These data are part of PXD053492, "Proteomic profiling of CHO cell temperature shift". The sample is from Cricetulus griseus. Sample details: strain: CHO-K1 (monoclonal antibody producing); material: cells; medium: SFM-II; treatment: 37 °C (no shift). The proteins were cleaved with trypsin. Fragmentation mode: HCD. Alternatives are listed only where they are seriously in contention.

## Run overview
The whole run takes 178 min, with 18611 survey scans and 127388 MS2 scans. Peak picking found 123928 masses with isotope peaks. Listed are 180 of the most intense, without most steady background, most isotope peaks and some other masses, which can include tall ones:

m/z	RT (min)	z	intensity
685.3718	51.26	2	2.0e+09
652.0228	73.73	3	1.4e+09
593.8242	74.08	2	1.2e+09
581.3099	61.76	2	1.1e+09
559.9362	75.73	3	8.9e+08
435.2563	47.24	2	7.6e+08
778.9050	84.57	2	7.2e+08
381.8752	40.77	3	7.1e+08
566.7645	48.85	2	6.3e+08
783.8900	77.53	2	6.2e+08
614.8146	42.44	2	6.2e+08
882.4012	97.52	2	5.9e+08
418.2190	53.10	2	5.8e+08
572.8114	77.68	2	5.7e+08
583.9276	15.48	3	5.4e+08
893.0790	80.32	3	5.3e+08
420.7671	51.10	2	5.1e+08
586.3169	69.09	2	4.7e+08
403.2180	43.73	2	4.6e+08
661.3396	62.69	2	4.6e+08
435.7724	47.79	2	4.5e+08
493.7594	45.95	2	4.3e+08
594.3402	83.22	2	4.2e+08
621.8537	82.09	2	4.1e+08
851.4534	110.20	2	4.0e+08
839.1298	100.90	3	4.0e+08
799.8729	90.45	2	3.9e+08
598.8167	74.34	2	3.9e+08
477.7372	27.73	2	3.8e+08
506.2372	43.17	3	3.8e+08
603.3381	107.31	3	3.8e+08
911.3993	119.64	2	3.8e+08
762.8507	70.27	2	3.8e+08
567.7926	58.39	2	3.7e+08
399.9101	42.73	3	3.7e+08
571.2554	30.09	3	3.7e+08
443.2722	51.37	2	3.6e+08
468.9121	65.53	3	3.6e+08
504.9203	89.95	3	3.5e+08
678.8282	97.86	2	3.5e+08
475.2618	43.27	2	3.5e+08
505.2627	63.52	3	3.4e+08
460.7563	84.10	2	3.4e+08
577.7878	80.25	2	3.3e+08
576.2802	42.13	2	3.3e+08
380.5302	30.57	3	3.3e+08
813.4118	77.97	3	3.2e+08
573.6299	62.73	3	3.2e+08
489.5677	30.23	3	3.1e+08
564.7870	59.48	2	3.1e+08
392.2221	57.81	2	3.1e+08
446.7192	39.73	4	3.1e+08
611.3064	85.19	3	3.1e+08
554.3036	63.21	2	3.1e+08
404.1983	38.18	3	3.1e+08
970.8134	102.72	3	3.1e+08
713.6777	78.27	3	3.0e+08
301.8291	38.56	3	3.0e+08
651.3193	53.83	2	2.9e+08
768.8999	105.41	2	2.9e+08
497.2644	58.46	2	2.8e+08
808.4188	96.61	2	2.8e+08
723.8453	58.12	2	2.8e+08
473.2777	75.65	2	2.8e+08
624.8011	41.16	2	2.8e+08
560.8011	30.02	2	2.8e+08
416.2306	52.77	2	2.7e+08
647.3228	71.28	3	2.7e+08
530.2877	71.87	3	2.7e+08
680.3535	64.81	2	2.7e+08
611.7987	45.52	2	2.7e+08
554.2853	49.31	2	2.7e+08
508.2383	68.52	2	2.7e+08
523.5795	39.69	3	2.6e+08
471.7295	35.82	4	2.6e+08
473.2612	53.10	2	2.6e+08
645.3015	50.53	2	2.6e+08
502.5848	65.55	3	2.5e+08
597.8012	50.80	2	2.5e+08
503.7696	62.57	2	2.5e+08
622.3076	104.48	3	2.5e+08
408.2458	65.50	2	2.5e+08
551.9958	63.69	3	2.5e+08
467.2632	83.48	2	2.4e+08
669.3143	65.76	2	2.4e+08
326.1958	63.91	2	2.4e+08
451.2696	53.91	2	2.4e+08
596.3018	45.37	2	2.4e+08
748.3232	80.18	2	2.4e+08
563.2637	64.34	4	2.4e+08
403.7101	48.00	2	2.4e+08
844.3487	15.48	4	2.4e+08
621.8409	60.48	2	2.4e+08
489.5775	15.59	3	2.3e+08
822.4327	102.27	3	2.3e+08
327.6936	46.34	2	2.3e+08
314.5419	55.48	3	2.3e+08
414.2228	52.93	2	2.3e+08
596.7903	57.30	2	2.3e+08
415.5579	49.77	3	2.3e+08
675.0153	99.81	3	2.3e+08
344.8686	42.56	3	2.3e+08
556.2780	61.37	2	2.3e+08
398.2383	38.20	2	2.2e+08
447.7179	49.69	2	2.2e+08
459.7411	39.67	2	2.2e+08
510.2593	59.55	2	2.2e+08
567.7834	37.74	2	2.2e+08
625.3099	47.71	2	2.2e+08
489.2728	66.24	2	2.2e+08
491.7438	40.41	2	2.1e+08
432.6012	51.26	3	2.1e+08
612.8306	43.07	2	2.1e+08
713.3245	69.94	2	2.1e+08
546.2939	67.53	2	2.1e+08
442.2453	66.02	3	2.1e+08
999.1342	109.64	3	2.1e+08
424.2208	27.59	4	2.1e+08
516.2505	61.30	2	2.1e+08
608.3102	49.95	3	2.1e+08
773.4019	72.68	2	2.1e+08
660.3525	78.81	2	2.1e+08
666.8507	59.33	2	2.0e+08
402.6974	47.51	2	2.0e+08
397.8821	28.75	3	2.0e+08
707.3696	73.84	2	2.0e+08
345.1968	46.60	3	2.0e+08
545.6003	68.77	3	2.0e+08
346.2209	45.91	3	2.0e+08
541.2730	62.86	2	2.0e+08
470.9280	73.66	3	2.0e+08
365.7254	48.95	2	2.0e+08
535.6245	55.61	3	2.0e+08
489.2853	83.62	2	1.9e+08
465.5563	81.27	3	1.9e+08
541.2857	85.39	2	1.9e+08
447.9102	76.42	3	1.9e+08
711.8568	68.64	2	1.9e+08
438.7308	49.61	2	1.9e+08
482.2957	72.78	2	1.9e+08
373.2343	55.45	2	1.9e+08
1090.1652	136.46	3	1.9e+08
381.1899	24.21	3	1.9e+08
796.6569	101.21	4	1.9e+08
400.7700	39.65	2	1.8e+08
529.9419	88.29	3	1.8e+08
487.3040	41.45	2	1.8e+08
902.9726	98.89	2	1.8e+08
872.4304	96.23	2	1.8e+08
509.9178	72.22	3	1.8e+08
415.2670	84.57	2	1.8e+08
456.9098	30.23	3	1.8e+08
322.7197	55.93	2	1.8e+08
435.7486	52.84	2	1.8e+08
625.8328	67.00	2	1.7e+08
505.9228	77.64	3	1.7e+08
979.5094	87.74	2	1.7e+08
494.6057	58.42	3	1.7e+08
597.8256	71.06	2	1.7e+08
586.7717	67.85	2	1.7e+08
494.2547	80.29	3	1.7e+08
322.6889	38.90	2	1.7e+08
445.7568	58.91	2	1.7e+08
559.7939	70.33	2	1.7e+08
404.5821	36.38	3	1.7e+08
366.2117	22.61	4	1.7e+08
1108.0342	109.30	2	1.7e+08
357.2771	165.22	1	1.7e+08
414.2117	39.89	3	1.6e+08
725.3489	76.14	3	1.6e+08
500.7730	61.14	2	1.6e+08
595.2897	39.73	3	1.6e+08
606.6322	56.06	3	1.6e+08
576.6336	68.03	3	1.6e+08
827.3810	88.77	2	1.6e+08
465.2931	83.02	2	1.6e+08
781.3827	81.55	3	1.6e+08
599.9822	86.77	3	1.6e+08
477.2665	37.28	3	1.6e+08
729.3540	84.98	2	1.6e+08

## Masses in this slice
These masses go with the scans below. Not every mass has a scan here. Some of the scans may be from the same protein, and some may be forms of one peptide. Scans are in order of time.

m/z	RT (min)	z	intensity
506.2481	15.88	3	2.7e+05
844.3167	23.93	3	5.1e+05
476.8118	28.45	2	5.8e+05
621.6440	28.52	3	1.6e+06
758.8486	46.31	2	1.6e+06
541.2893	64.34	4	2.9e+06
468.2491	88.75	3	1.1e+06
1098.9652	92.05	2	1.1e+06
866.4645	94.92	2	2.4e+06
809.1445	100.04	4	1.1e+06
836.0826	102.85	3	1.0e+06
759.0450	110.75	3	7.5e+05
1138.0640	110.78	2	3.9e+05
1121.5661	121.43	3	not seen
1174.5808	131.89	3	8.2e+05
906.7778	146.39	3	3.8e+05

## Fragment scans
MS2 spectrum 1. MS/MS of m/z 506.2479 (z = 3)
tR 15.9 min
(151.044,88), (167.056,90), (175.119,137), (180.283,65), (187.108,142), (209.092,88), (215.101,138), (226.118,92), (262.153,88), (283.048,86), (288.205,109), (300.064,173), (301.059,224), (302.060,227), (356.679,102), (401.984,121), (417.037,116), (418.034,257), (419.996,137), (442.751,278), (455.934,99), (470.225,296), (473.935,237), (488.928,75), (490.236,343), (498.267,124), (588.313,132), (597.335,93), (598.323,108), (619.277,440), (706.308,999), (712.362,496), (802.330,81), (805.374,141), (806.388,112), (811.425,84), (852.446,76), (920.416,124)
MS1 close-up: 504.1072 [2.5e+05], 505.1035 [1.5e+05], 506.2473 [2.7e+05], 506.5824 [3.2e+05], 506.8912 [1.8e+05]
Proposed peptide: NKPASVDVSENNSR
P(correct): 99%
Runners-up: none
Source protein: Deoxynucleotidyltransferase terminal-interacting protein 2 (Dnttip2, G3IG95)
Fragment matches:
(151.044,88) ?, (167.056,90) ?, (175.119,137) y1, (180.283,65) ?, (187.108,142) int(SV), (209.092,88) ?, (215.101,138) int(VD), (226.118,92) b2-17, (262.153,88) y2, (283.048,86) ?, (288.205,109) ?, (300.064,173) ?, (301.059,224) ?, (302.060,227) ?, (356.679,102) b7^2, (401.984,121) ?, (417.037,116) ?, (418.034,257) ?, (419.996,137) ?, (442.751,278) ?, (455.934,99) ?, (470.225,296) int(PASVD), (473.935,237) ?, (488.928,75) ?, (490.236,343) y4, (498.267,124) b5, (588.313,132) ?, (597.335,93) b6, (598.323,108) ?, (619.277,440) y5, (706.308,999) y6, (712.362,496) b7, (802.330,81) ?, (805.374,141) y7, (806.388,112) ?, (811.425,84) b8, (852.446,76) ?, (920.416,124) y8

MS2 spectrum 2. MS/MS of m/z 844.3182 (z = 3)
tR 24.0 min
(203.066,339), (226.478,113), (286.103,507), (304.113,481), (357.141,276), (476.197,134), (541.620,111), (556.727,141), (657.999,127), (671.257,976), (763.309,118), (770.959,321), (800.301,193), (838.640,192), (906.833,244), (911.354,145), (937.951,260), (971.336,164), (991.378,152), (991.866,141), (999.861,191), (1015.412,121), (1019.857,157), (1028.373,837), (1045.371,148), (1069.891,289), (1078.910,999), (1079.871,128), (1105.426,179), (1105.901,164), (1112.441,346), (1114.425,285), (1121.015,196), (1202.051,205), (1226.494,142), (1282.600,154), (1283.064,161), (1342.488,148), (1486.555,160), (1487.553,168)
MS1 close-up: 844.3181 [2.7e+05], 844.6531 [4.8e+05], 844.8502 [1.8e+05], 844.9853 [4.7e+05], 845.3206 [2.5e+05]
Proposed peptide: SDTATGGEC[+57.0215]SSHDNPSQEPHGC[+57.0215]SN
P(correct): 90%
Runners-up: none
Source protein: UBX domain-containing protein 4 (Ubxn4, G3GZQ8)
Fragment matches:
(203.066,339) b2, (226.478,113) ?, (286.103,507) b3-18, (304.113,481) b3, (357.141,276) b4-18, (476.197,134) b5, (541.620,111) ?, (556.727,141) y10^2, (657.999,127) ?, (671.257,976) y6, (763.309,118) ?, (770.959,321) ?, (800.301,193) y7, (838.640,192) precursor-17^3, (906.833,244) y16^2, (911.354,145) ?, (937.951,260) ?, (971.336,164) ?, (991.378,152) ?, (991.866,141) ?, (999.861,191) y18^2, (1015.412,121) ?, (1019.857,157) y19-17^2, (1028.373,837) y19^2, (1045.371,148) ?, (1069.891,289) y20-18^2, (1078.910,999) y20^2, (1079.871,128) ?, (1105.426,179) y21-18^2, (1105.901,164) y21-17^2, (1112.441,346) y10, (1114.425,285) y21^2, (1121.015,196) ?, (1202.051,205) ?, (1226.494,142) y11, (1282.600,154) ?, (1283.064,161) ?, (1342.488,148) ?, (1486.555,160) ?, (1487.553,168) ?

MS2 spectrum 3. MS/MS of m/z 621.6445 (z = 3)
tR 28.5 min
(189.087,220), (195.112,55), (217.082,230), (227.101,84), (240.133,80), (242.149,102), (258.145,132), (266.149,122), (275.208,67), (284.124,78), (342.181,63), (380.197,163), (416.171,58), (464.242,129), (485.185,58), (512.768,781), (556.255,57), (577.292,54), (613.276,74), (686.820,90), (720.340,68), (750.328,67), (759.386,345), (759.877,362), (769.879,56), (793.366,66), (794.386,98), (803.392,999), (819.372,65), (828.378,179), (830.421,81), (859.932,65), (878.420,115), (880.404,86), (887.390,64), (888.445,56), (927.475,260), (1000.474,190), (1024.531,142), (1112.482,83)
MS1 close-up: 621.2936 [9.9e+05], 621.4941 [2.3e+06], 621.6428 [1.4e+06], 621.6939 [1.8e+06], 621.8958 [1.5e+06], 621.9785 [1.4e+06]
Proposed peptide: SGLSGTRPQVSSESSQQK
P(correct): 90%
Runners-up: none
Source protein: Deoxynucleotidyltransferase terminal-interacting protein 2 (Dnttip2, G3IG95)
Fragment matches:
(189.087,220) ?, (195.112,55) ?, (217.082,230) ?, (227.101,84) ?, (240.133,80) b3-18, (242.149,102) ?, (258.145,132) b3, (266.149,122) ?, (275.208,67) ?, (284.124,78) ?, (342.181,63) ?, (380.197,163) ?, (416.171,58) ?, (464.242,129) ?, (485.185,58) ?, (512.768,781) ?, (556.255,57) ?, (577.292,54) y5, (613.276,74) ?, (686.820,90) ?, (720.340,68) ?, (750.328,67) ?, (759.386,345) ?, (759.877,362) y14^2, (769.879,56) ?, (793.366,66) y7, (794.386,98) y15-18^2, (803.392,999) y15^2, (819.372,65) ?, (828.378,179) ?, (830.421,81) ?, (859.932,65) y16^2, (878.420,115) ?, (880.404,86) y8, (887.390,64) ?, (888.445,56) y17^2, (927.475,260) ?, (1000.474,190) ?, (1024.531,142) ?, (1112.482,83) ?

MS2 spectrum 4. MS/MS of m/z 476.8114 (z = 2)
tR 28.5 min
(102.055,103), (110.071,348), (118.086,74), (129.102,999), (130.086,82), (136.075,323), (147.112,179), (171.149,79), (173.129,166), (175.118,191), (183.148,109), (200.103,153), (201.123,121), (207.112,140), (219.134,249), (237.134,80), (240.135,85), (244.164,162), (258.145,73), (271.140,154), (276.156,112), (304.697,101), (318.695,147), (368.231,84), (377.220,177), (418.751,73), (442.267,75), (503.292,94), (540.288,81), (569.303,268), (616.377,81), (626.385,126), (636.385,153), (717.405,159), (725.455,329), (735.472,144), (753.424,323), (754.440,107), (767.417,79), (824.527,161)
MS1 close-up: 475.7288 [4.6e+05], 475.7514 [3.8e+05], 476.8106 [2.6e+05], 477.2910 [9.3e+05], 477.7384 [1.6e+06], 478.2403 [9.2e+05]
Proposed peptide: KVVIAPTPK
P(correct): 99%
Runners-up: none
Source protein: Deoxynucleotidyltransferase terminal-interacting protein 2 (Dnttip2, G3IG95)
Fragment matches:
(102.055,103) ?, (110.071,348) ?, (118.086,74) ?, (129.102,999) y1-18, (130.086,82) y1-17, (136.075,323) ?, (147.112,179) y1, (171.149,79) ?, (173.129,166) ?, (175.118,191) ?, (183.148,109) ?, (200.103,153) ?, (201.123,121) ?, (207.112,140) ?, (219.134,249) ?, (237.134,80) ?, (240.135,85) ?, (244.164,162) y2, (258.145,73) ?, (271.140,154) ?, (276.156,112) ?, (304.697,101) y6-18^2, (318.695,147) ?, (368.231,84) ?, (377.220,177) ?, (418.751,73) ?, (442.267,75) y4, (503.292,94) ?, (540.288,81) ?, (569.303,268) ?, (616.377,81) ?, (626.385,126) y6, (636.385,153) ?, (717.405,159) ?, (725.455,329) y7, (735.472,144) ?, (753.424,323) ?, (754.440,107) ?, (767.417,79) ?, (824.527,161) y8

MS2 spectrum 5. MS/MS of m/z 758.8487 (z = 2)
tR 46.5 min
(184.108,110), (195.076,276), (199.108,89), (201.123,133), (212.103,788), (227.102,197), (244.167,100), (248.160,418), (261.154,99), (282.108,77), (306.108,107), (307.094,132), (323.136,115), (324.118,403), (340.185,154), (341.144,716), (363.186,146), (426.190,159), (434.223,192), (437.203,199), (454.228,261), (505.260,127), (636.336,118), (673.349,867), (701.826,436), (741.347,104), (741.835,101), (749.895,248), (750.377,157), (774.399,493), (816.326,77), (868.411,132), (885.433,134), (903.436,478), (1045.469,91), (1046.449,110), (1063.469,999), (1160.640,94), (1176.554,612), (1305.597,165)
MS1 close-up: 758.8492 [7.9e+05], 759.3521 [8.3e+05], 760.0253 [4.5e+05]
Proposed peptide: NPELC[+57.0215]ETPAAADTK
P(correct): 99%
Runners-up: none
Source protein: UBX domain-containing protein 4 (Ubxn4, G3GZQ8)
Fragment matches:
(184.108,110) a2, (195.076,276) b2-17, (199.108,89) int(TP), (201.123,133) ?, (212.103,788) b2, (227.102,197) int(PE), (244.167,100) ?, (248.160,418) y2, (261.154,99) ?, (282.108,77) ?, (306.108,107) ?, (307.094,132) ?, (323.136,115) b3-18, (324.118,403) b3-17, (340.185,154) int(PEL), (341.144,716) b3, (363.186,146) y3, (426.190,159) ?, (434.223,192) y4, (437.203,199) b4-17, (454.228,261) b4, (505.260,127) y5, (636.336,118) ?, (673.349,867) y7, (701.826,436) y13^2, (741.347,104) ?, (741.835,101) ?, (749.895,248) ?, (750.377,157) ?, (774.399,493) y8, (816.326,77) ?, (868.411,132) ?, (885.433,134) y9-18, (903.436,478) y9, (1045.469,91) y10-18, (1046.449,110) y10-17, (1063.469,999) y10, (1160.640,94) ?, (1176.554,612) y11, (1305.597,165) y12

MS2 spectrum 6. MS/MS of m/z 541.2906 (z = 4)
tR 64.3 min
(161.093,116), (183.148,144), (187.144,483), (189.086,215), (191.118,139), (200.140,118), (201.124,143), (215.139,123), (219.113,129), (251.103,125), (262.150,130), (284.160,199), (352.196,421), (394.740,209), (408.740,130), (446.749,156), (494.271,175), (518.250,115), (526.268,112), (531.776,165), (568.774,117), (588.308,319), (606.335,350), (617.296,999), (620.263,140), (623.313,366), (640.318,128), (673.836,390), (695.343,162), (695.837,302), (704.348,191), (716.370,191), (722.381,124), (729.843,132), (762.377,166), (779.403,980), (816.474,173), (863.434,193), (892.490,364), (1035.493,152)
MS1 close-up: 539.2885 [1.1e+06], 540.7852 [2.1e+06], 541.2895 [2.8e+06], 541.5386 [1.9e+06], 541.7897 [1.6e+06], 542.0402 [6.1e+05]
Proposed peptide: LQHINPLLPTC[+57.0215]LNKEESR
P(correct): 90%
Runners-up: none
Source protein: Mini-chromosome maintenance complex-binding protein (Mcmbp, A0A8C2QEH9)
Fragment matches:
(161.093,116) ?, (183.148,144) ?, (187.144,483) ?, (189.086,215) ?, (191.118,139) ?, (200.140,118) ?, (201.124,143) ?, (215.139,123) ?, (219.113,129) ?, (251.103,125) ?, (262.150,130) y2, (284.160,199) ?, (352.196,421) b6^2, (394.740,209) ?, (408.740,130) b7^2, (446.749,156) ?, (494.271,175) ?, (518.250,115) y8^2, (526.268,112) ?, (531.776,165) ?, (568.774,117) y9^2, (588.308,319) ?, (606.335,350) b5, (617.296,999) y10^2, (620.263,140) ?, (623.313,366) ?, (640.318,128) ?, (673.836,390) y11^2, (695.343,162) ?, (695.837,302) ?, (704.348,191) ?, (716.370,191) ?, (722.381,124) ?, (729.843,132) ?, (762.377,166) y6, (779.403,980) ?, (816.474,173) b7, (863.434,193) ?, (892.490,364) ?, (1035.493,152) y8

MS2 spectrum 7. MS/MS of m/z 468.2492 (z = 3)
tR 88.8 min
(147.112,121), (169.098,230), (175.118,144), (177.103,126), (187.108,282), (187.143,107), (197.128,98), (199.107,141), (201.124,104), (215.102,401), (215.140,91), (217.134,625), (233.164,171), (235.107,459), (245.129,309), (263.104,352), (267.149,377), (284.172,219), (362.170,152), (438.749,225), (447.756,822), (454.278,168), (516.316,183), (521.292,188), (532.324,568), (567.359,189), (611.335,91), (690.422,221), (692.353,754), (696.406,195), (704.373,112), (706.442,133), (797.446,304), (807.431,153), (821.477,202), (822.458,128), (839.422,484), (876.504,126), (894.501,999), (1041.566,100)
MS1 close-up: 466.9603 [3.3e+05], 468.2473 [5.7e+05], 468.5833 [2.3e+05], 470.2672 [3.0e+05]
Proposed peptide: VDFFPTEIGLHK
P(correct): 99%
Runners-up: none
Source protein: Protein-glutamine gamma-glutamyltransferase 2 (Tgm2, G3GXZ0)
Fragment matches:
(147.112,121) y1, (169.098,230) ?, (175.118,144) ?, (177.103,126) ?, (187.108,282) a2, (187.143,107) ?, (197.128,98) ?, (199.107,141) int(PT), (201.124,104) ?, (215.102,401) b2, (215.140,91) ?, (217.134,625) int(FP-28), (233.164,171) ?, (235.107,459) int(DF-28), (245.129,309) int(FP), (263.104,352) int(DF), (267.149,377) y2-17, (284.172,219) y2, (362.170,152) b3, (438.749,225) y8-18^2, (447.756,822) y8^2, (454.278,168) y4, (516.316,183) ?, (521.292,188) y9^2, (532.324,568) ?, (567.359,189) y5, (611.335,91) int(PTEIGL), (690.422,221) ?, (692.353,754) ?, (696.406,195) y6, (704.373,112) ?, (706.442,133) ?, (797.446,304) y7, (807.431,153) ?, (821.477,202) ?, (822.458,128) ?, (839.422,484) ?, (876.504,126) y8-18, (894.501,999) y8, (1041.566,100) y9

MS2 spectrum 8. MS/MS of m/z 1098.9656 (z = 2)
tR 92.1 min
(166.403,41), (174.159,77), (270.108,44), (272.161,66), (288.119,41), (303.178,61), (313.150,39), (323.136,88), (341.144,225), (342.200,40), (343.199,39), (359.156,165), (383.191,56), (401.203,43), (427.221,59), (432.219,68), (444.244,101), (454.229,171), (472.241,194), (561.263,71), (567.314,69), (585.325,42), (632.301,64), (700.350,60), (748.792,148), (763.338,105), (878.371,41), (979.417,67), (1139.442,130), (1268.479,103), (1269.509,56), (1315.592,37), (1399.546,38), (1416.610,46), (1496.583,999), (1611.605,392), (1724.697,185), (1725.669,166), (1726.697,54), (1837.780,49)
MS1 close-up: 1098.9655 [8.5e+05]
Proposed peptide: EASALLDPMEC[+57.0215]TDMAEEQR as its M+1 isotope
P(correct): 99%
Runners-up: none
Source protein: Mini-chromosome maintenance complex-binding protein (Mcmbp, A0A8C2QEH9)
Fragment matches:
(166.403,41) ?, (174.159,77) ?, (270.108,44) b3-18, (272.161,66) int(SAL), (288.119,41) b3, (303.178,61) y2, (313.150,39) ?, (323.136,88) ?, (341.144,225) b4-18, (342.200,40) int(LLD), (343.199,39) int(ASAL), (359.156,165) b4, (383.191,56) ?, (401.203,43) ?, (427.221,59) ?, (432.219,68) y3, (444.244,101) a5, (454.229,171) b5-18, (472.241,194) b5, (561.263,71) y4, (567.314,69) b6-18, (585.325,42) b6, (632.301,64) y5, (700.350,60) b7, (748.792,148) y12^2, (763.338,105) y6, (878.371,41) y7, (979.417,67) y8, (1139.442,130) y9, (1268.479,103) y10, (1269.509,56) ?, (1315.592,37) ?, (1399.546,38) ?, (1416.610,46) ?, (1496.583,999) y12, (1611.605,392) y13, (1724.697,185) y14, (1725.669,166) ?, (1726.697,54) ?, (1837.780,49) y15

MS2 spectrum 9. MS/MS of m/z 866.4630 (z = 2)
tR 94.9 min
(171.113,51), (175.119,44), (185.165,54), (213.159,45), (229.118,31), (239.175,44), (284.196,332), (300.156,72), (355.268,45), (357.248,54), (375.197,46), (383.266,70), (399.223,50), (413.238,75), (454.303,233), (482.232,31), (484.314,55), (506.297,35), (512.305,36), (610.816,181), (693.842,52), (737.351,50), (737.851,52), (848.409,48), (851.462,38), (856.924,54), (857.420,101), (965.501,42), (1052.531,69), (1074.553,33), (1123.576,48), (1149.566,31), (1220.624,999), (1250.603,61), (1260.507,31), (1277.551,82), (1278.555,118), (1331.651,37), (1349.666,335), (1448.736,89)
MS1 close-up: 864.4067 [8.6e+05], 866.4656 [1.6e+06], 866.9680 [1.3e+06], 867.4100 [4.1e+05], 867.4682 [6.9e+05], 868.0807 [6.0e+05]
Proposed peptide: GLLVEPASNSYLLAER
P(correct): 99%
Runners-up: none
Source protein: Protein-glutamine gamma-glutamyltransferase 2 (Tgm2, G3GXZ0)
Fragment matches:
(171.113,51) b2, (175.119,44) y1, (185.165,54) int(LV-28), (213.159,45) int(LV), (229.118,31) int(VE), (239.175,44) ?, (284.196,332) b3, (300.156,72) ?, (355.268,45) a4, (357.248,54) ?, (375.197,46) y3, (383.266,70) b4, (399.223,50) ?, (413.238,75) ?, (454.303,233) ?, (482.232,31) ?, (484.314,55) a5, (506.297,35) ?, (512.305,36) b5, (610.816,181) y11^2, (693.842,52) ?, (737.351,50) ?, (737.851,52) ?, (848.409,48) ?, (851.462,38) y7, (856.924,54) ?, (857.420,101) ?, (965.501,42) y8, (1052.531,69) y9, (1074.553,33) ?, (1123.576,48) y10, (1149.566,31) ?, (1220.624,999) y11, (1250.603,61) ?, (1260.507,31) ?, (1277.551,82) ?, (1278.555,118) ?, (1331.651,37) y12-18, (1349.666,335) y12, (1448.736,89) y13

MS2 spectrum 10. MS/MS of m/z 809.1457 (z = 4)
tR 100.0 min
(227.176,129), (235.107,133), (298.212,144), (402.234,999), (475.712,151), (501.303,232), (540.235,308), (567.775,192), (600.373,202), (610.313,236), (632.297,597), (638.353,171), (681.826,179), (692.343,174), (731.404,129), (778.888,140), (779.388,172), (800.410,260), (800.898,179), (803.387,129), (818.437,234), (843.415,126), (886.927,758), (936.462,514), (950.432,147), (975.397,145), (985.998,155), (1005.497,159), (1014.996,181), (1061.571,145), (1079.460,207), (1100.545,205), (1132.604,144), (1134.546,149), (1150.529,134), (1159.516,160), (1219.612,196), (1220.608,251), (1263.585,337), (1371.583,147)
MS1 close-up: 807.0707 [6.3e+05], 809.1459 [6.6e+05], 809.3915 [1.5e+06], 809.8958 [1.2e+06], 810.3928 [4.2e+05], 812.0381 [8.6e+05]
Proposed peptide: IAPQHESLEEEVVSEAESHASGVSMVVPSAK
P(correct): 90%
Runners-up: none
Source protein: Deoxynucleotidyltransferase terminal-interacting protein 2 (Dnttip2, G3IG95)
Fragment matches:
(227.176,129) ?, (235.107,133) ?, (298.212,144) ?, (402.234,999) y4, (475.712,151) ?, (501.303,232) y5, (540.235,308) ?, (567.775,192) b10^2, (600.373,202) y6, (610.313,236) ?, (632.297,597) b11^2, (638.353,171) ?, (681.826,179) b12^2, (692.343,174) ?, (731.404,129) y7, (778.888,140) y16^2, (779.388,172) y16^2 isotope, (800.410,260) ?, (800.898,179) ?, (803.387,129) ?, (818.437,234) y8, (843.415,126) y17^2, (886.927,758) y18^2, (936.462,514) y19^2, (950.432,147) ?, (975.397,145) ?, (985.998,155) y20^2, (1005.497,159) b9, (1014.996,181) ?, (1061.571,145) y11, (1079.460,207) ?, (1100.545,205) ?, (1132.604,144) y12, (1134.546,149) b10, (1150.529,134) b22-17^2, (1159.516,160) ?, (1219.612,196) ?, (1220.608,251) ?, (1263.585,337) b11, (1371.583,147) ?

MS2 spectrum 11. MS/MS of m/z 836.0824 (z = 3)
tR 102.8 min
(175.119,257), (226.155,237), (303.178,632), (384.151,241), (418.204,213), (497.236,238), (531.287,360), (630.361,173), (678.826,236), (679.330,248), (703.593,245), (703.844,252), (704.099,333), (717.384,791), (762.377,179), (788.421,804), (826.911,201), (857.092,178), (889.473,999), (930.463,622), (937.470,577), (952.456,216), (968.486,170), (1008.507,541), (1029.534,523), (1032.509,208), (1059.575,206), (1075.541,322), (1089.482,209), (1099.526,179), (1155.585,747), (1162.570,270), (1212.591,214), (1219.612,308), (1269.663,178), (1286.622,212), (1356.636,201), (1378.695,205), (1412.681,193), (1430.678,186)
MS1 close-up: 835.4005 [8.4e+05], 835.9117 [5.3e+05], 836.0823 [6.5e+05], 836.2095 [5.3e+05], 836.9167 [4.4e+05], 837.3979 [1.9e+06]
Proposed peptide: VRFPLSDDVQEGSWTASVLDQR as its M+1 isotope
P(correct): 99%
Runners-up: none
Source protein: Protein-glutamine gamma-glutamyltransferase 2 (Tgm2, G3GXZ0)
Fragment matches:
(175.119,257) y1, (226.155,237) ?, (303.178,632) y2, (384.151,241) ?, (418.204,213) y3, (497.236,238) ?, (531.287,360) y4, (630.361,173) y5, (678.826,236) ?, (679.330,248) ?, (703.593,245) ?, (703.844,252) ?, (704.099,333) ?, (717.384,791) y6, (762.377,179) ?, (788.421,804) y7, (826.911,201) ?, (857.092,178) ?, (889.473,999) y8, (930.463,622) b8, (937.470,577) ?, (952.456,216) ?, (968.486,170) ?, (1008.507,541) ?, (1029.534,523) b9, (1032.509,208) ?, (1059.575,206) ?, (1075.541,322) y9, (1089.482,209) ?, (1099.526,179) ?, (1155.585,747) ?, (1162.570,270) y10, (1212.591,214) ?, (1219.612,308) y11, (1269.663,178) ?, (1286.622,212) b11, (1356.636,201) ?, (1378.695,205) ?, (1412.681,193) b13-18, (1430.678,186) b13

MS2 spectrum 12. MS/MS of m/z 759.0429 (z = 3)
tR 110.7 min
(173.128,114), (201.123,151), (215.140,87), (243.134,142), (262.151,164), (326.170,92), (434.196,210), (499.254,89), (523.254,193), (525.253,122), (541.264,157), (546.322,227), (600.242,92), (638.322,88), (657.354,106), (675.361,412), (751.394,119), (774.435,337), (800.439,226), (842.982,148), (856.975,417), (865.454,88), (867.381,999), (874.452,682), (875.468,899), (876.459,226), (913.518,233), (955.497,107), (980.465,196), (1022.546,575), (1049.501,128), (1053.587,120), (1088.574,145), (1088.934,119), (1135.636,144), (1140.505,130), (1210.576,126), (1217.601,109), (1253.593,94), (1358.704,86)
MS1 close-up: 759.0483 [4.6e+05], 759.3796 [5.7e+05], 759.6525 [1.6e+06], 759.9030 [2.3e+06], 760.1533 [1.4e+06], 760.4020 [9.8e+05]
Proposed peptide: NPLSEPLNDC[+57.0215]IFTVEGAGLTK
P(correct): 99%
Runners-up: none
Source protein: Protein-glutamine gamma-glutamyltransferase 2 (Tgm2, G3GXZ0)
Fragment matches:
(173.128,114) ?, (201.123,151) y4-17^2, (215.140,87) int(LT), (243.134,142) ?, (262.151,164) ?, (326.170,92) ?, (434.196,210) ?, (499.254,89) ?, (523.254,193) b5-18, (525.253,122) ?, (541.264,157) b5, (546.322,227) y6, (600.242,92) int(PLNDC[+57.0215]), (638.322,88) b6, (657.354,106) y7-18, (675.361,412) y7, (751.394,119) b7, (774.435,337) y8, (800.439,226) ?, (842.982,148) ?, (856.975,417) ?, (865.454,88) b8, (867.381,999) ?, (874.452,682) ?, (875.468,899) y9, (876.459,226) ?, (913.518,233) ?, (955.497,107) ?, (980.465,196) b9, (1022.546,575) y10, (1049.501,128) ?, (1053.587,120) ?, (1088.574,145) ?, (1088.934,119) ?, (1135.636,144) y11, (1140.505,130) b10, (1210.576,126) ?, (1217.601,109) ?, (1253.593,94) b11, (1358.704,86) ?

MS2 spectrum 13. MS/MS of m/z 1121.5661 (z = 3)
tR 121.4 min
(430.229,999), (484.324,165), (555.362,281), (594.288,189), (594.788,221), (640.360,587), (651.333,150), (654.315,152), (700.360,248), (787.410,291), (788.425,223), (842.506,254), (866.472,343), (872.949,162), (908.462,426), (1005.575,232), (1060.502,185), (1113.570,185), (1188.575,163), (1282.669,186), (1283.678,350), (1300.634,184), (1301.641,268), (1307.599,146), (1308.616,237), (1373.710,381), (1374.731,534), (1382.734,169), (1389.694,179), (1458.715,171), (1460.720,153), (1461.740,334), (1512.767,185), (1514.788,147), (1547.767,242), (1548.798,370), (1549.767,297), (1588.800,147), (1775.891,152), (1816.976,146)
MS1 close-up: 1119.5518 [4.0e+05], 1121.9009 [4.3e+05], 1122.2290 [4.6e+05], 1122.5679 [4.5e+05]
Proposed peptide: RLETEASSGQQLSSLNLSSPFDLNFPLPGEK as its M+1 isotope
P(correct): 65%
Runners-up: RLETEASSGQQLSSLN[+0.9840]LSSPFDLNFPLPGEK 20%
The extra dalton could be deamidation or an isotope peak.
Source protein: Mini-chromosome maintenance complex-binding protein (Mcmbp, A0A8C2QEH9)
Fragment matches (best match):
(430.229,999) y4, (484.324,165) ?, (555.362,281) ?, (594.288,189) b11^2, (594.788,221) b11^2 isotope, (640.360,587) y6, (651.333,150) ?, (654.315,152) ?, (700.360,248) b6, (787.410,291) ?, (788.425,223) ?, (842.506,254) ?, (866.472,343) ?, (872.949,162) ?, (908.462,426) ?, (1005.575,232) ?, (1060.502,185) ?, (1113.570,185) ?, (1188.575,163) ?, (1282.669,186) ?, (1283.678,350) ?, (1300.634,184) b12, (1301.641,268) b12 isotope, (1307.599,146) ?, (1308.616,237) ?, (1373.710,381) y12, (1374.731,534) ?, (1382.734,169) ?, (1389.694,179) ?, (1458.715,171) ?, (1460.720,153) y13, (1461.740,334) ?, (1512.767,185) ?, (1514.788,147) ?, (1547.767,242) y14, (1548.798,370) ?, (1549.767,297) ?, (1588.800,147) ?, (1775.891,152) ?, (1816.976,146) ?

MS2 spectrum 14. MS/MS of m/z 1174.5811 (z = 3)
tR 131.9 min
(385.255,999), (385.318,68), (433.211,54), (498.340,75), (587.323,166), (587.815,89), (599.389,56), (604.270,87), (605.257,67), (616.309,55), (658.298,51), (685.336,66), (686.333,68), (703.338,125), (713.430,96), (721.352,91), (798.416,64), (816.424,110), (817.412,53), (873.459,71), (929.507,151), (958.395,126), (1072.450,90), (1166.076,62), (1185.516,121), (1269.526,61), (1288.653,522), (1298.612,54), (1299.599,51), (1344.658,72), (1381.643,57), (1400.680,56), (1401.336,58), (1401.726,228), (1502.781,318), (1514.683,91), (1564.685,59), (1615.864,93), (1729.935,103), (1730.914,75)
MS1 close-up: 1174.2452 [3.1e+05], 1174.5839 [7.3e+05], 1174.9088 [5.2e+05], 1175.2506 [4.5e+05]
Proposed peptide: TVSYNGVLGPEC[+57.0215]GTENLNLTLDPFSENTIPLR as its M+1 isotope
P(correct): 80%
Runners-up: none
Source protein: Protein-glutamine gamma-glutamyltransferase 2 (Tgm2, G3GXZ0), if the peptide is right
Fragment matches:
(385.255,999) y3, (385.318,68) ?, (433.211,54) b4-18, (498.340,75) y4, (587.323,166) y10^2, (587.815,89) ?, (599.389,56) y5, (604.270,87) b6-18, (605.257,67) b6-17, (616.309,55) ?, (658.298,51) ?, (685.336,66) ?, (686.333,68) ?, (703.338,125) b7-18, (713.430,96) y6, (721.352,91) b7, (798.416,64) ?, (816.424,110) b8-18, (817.412,53) b8-17, (873.459,71) b9-18, (929.507,151) y8, (958.395,126) ?, (1072.450,90) ?, (1166.076,62) ?, (1185.516,121) ?, (1269.526,61) ?, (1288.653,522) y11, (1298.612,54) ?, (1299.599,51) ?, (1344.658,72) ?, (1381.643,57) ?, (1400.680,56) y25^2, (1401.336,58) ?, (1401.726,228) y12, (1502.781,318) y13, (1514.683,91) ?, (1564.685,59) b15, (1615.864,93) y14, (1729.935,103) y15, (1730.914,75) ?

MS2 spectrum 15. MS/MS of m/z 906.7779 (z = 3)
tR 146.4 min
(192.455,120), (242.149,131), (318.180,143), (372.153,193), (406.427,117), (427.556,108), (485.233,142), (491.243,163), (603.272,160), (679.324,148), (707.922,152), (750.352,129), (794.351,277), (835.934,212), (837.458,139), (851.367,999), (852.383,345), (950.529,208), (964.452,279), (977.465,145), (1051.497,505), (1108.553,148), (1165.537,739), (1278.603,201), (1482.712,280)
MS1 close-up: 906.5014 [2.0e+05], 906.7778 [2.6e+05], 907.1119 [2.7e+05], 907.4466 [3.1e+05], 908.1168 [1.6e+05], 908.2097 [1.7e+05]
Proposed peptide: NAADLYFSLLQGFINSLGDSTQESK
P(correct): 99%
Runners-up: none
Source protein: BRO1 domain-containing protein BROX (Brox, A0A8C2QPJ1)
Fragment matches:
(192.455,120) ?, (242.149,131) int(LQ), (318.180,143) int(GFI), (372.153,193) b4, (406.427,117) ?, (427.556,108) ?, (485.233,142) b5, (491.243,163) y4, (603.272,160) ?, (679.324,148) y6, (707.922,152) ?, (750.352,129) ?, (794.351,277) y7, (835.934,212) ?, (837.458,139) ?, (851.367,999) y8, (852.383,345) ?, (950.529,208) ?, (964.452,279) y9, (977.465,145) b9-18, (1051.497,505) y10, (1108.553,148) b10, (1165.537,739) y11, (1278.603,201) y12, (1482.712,280) y14

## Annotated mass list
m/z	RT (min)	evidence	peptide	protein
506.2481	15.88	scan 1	NKPASVDVSENNSR	Dnttip2
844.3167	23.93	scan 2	SDTATGGEC[+57.0215]SSHDNPSQEPHGC[+57.0215]SN	Ubxn4
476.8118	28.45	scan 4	KVVIAPTPK	Dnttip2
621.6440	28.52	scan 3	SGLSGTRPQVSSESSQQK	Dnttip2
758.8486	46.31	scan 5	NPELC[+57.0215]ETPAAADTK	Ubxn4
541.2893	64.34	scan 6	LQHINPLLPTC[+57.0215]LNKEESR	Mcmbp
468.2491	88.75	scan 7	VDFFPTEIGLHK	Tgm2
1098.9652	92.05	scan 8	EASALLDPMEC[+57.0215]TDMAEEQR as its M+1 isotope	Mcmbp
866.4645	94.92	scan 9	GLLVEPASNSYLLAER	Tgm2
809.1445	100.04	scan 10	IAPQHESLEEEVVSEAESHASGVSMVVPSAK	Dnttip2
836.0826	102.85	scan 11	VRFPLSDDVQEGSWTASVLDQR as its M+1 isotope	Tgm2
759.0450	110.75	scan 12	NPLSEPLNDC[+57.0215]IFTVEGAGLTK	Tgm2
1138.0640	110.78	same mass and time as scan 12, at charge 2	NPLSEPLNDC[+57.0215]IFTVEGAGLTK	Tgm2
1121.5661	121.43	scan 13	RLETEASSGQQLSSLNLSSPFDLNFPLPGEK as its M+1 isotope (uncertain)	Mcmbp
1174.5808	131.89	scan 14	TVSYNGVLGPEC[+57.0215]GTENLNLTLDPFSENTIPLR as its M+1 isotope (uncertain)	Tgm2, if the peptide is right
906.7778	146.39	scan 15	NAADLYFSLLQGFINSLGDSTQESK	Brox

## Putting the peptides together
- Scans 1, 3, 4 and 10: 4 peptides of Deoxynucleotidyltransferase terminal-interacting protein 2 (Dnttip2, G3IG95). These scans cover residues 6-23, 107-115, 124-154 and 404-417 of its 758 residues.
- Scans 2 and 5: 2 peptides of UBX domain-containing protein 4 (Ubxn4, G3GZQ8). These scans cover residues 150-187 of its 506 residues.
- Scans 6, 8 and 13: 3 peptides of Mini-chromosome maintenance complex-binding protein (Mcmbp, A0A8C2QEH9). These scans cover residues 205-235, 277-295 and 315-332 of its 642 residues.
- Scans 7, 9, 11 and 12: 4 peptides of Protein-glutamine gamma-glutamyltransferase 2 (Tgm2, G3GXZ0). These scans cover residues 75-96, 564-579, 610-630 and 651-662 of its 686 residues. Scan 14 may belong here too.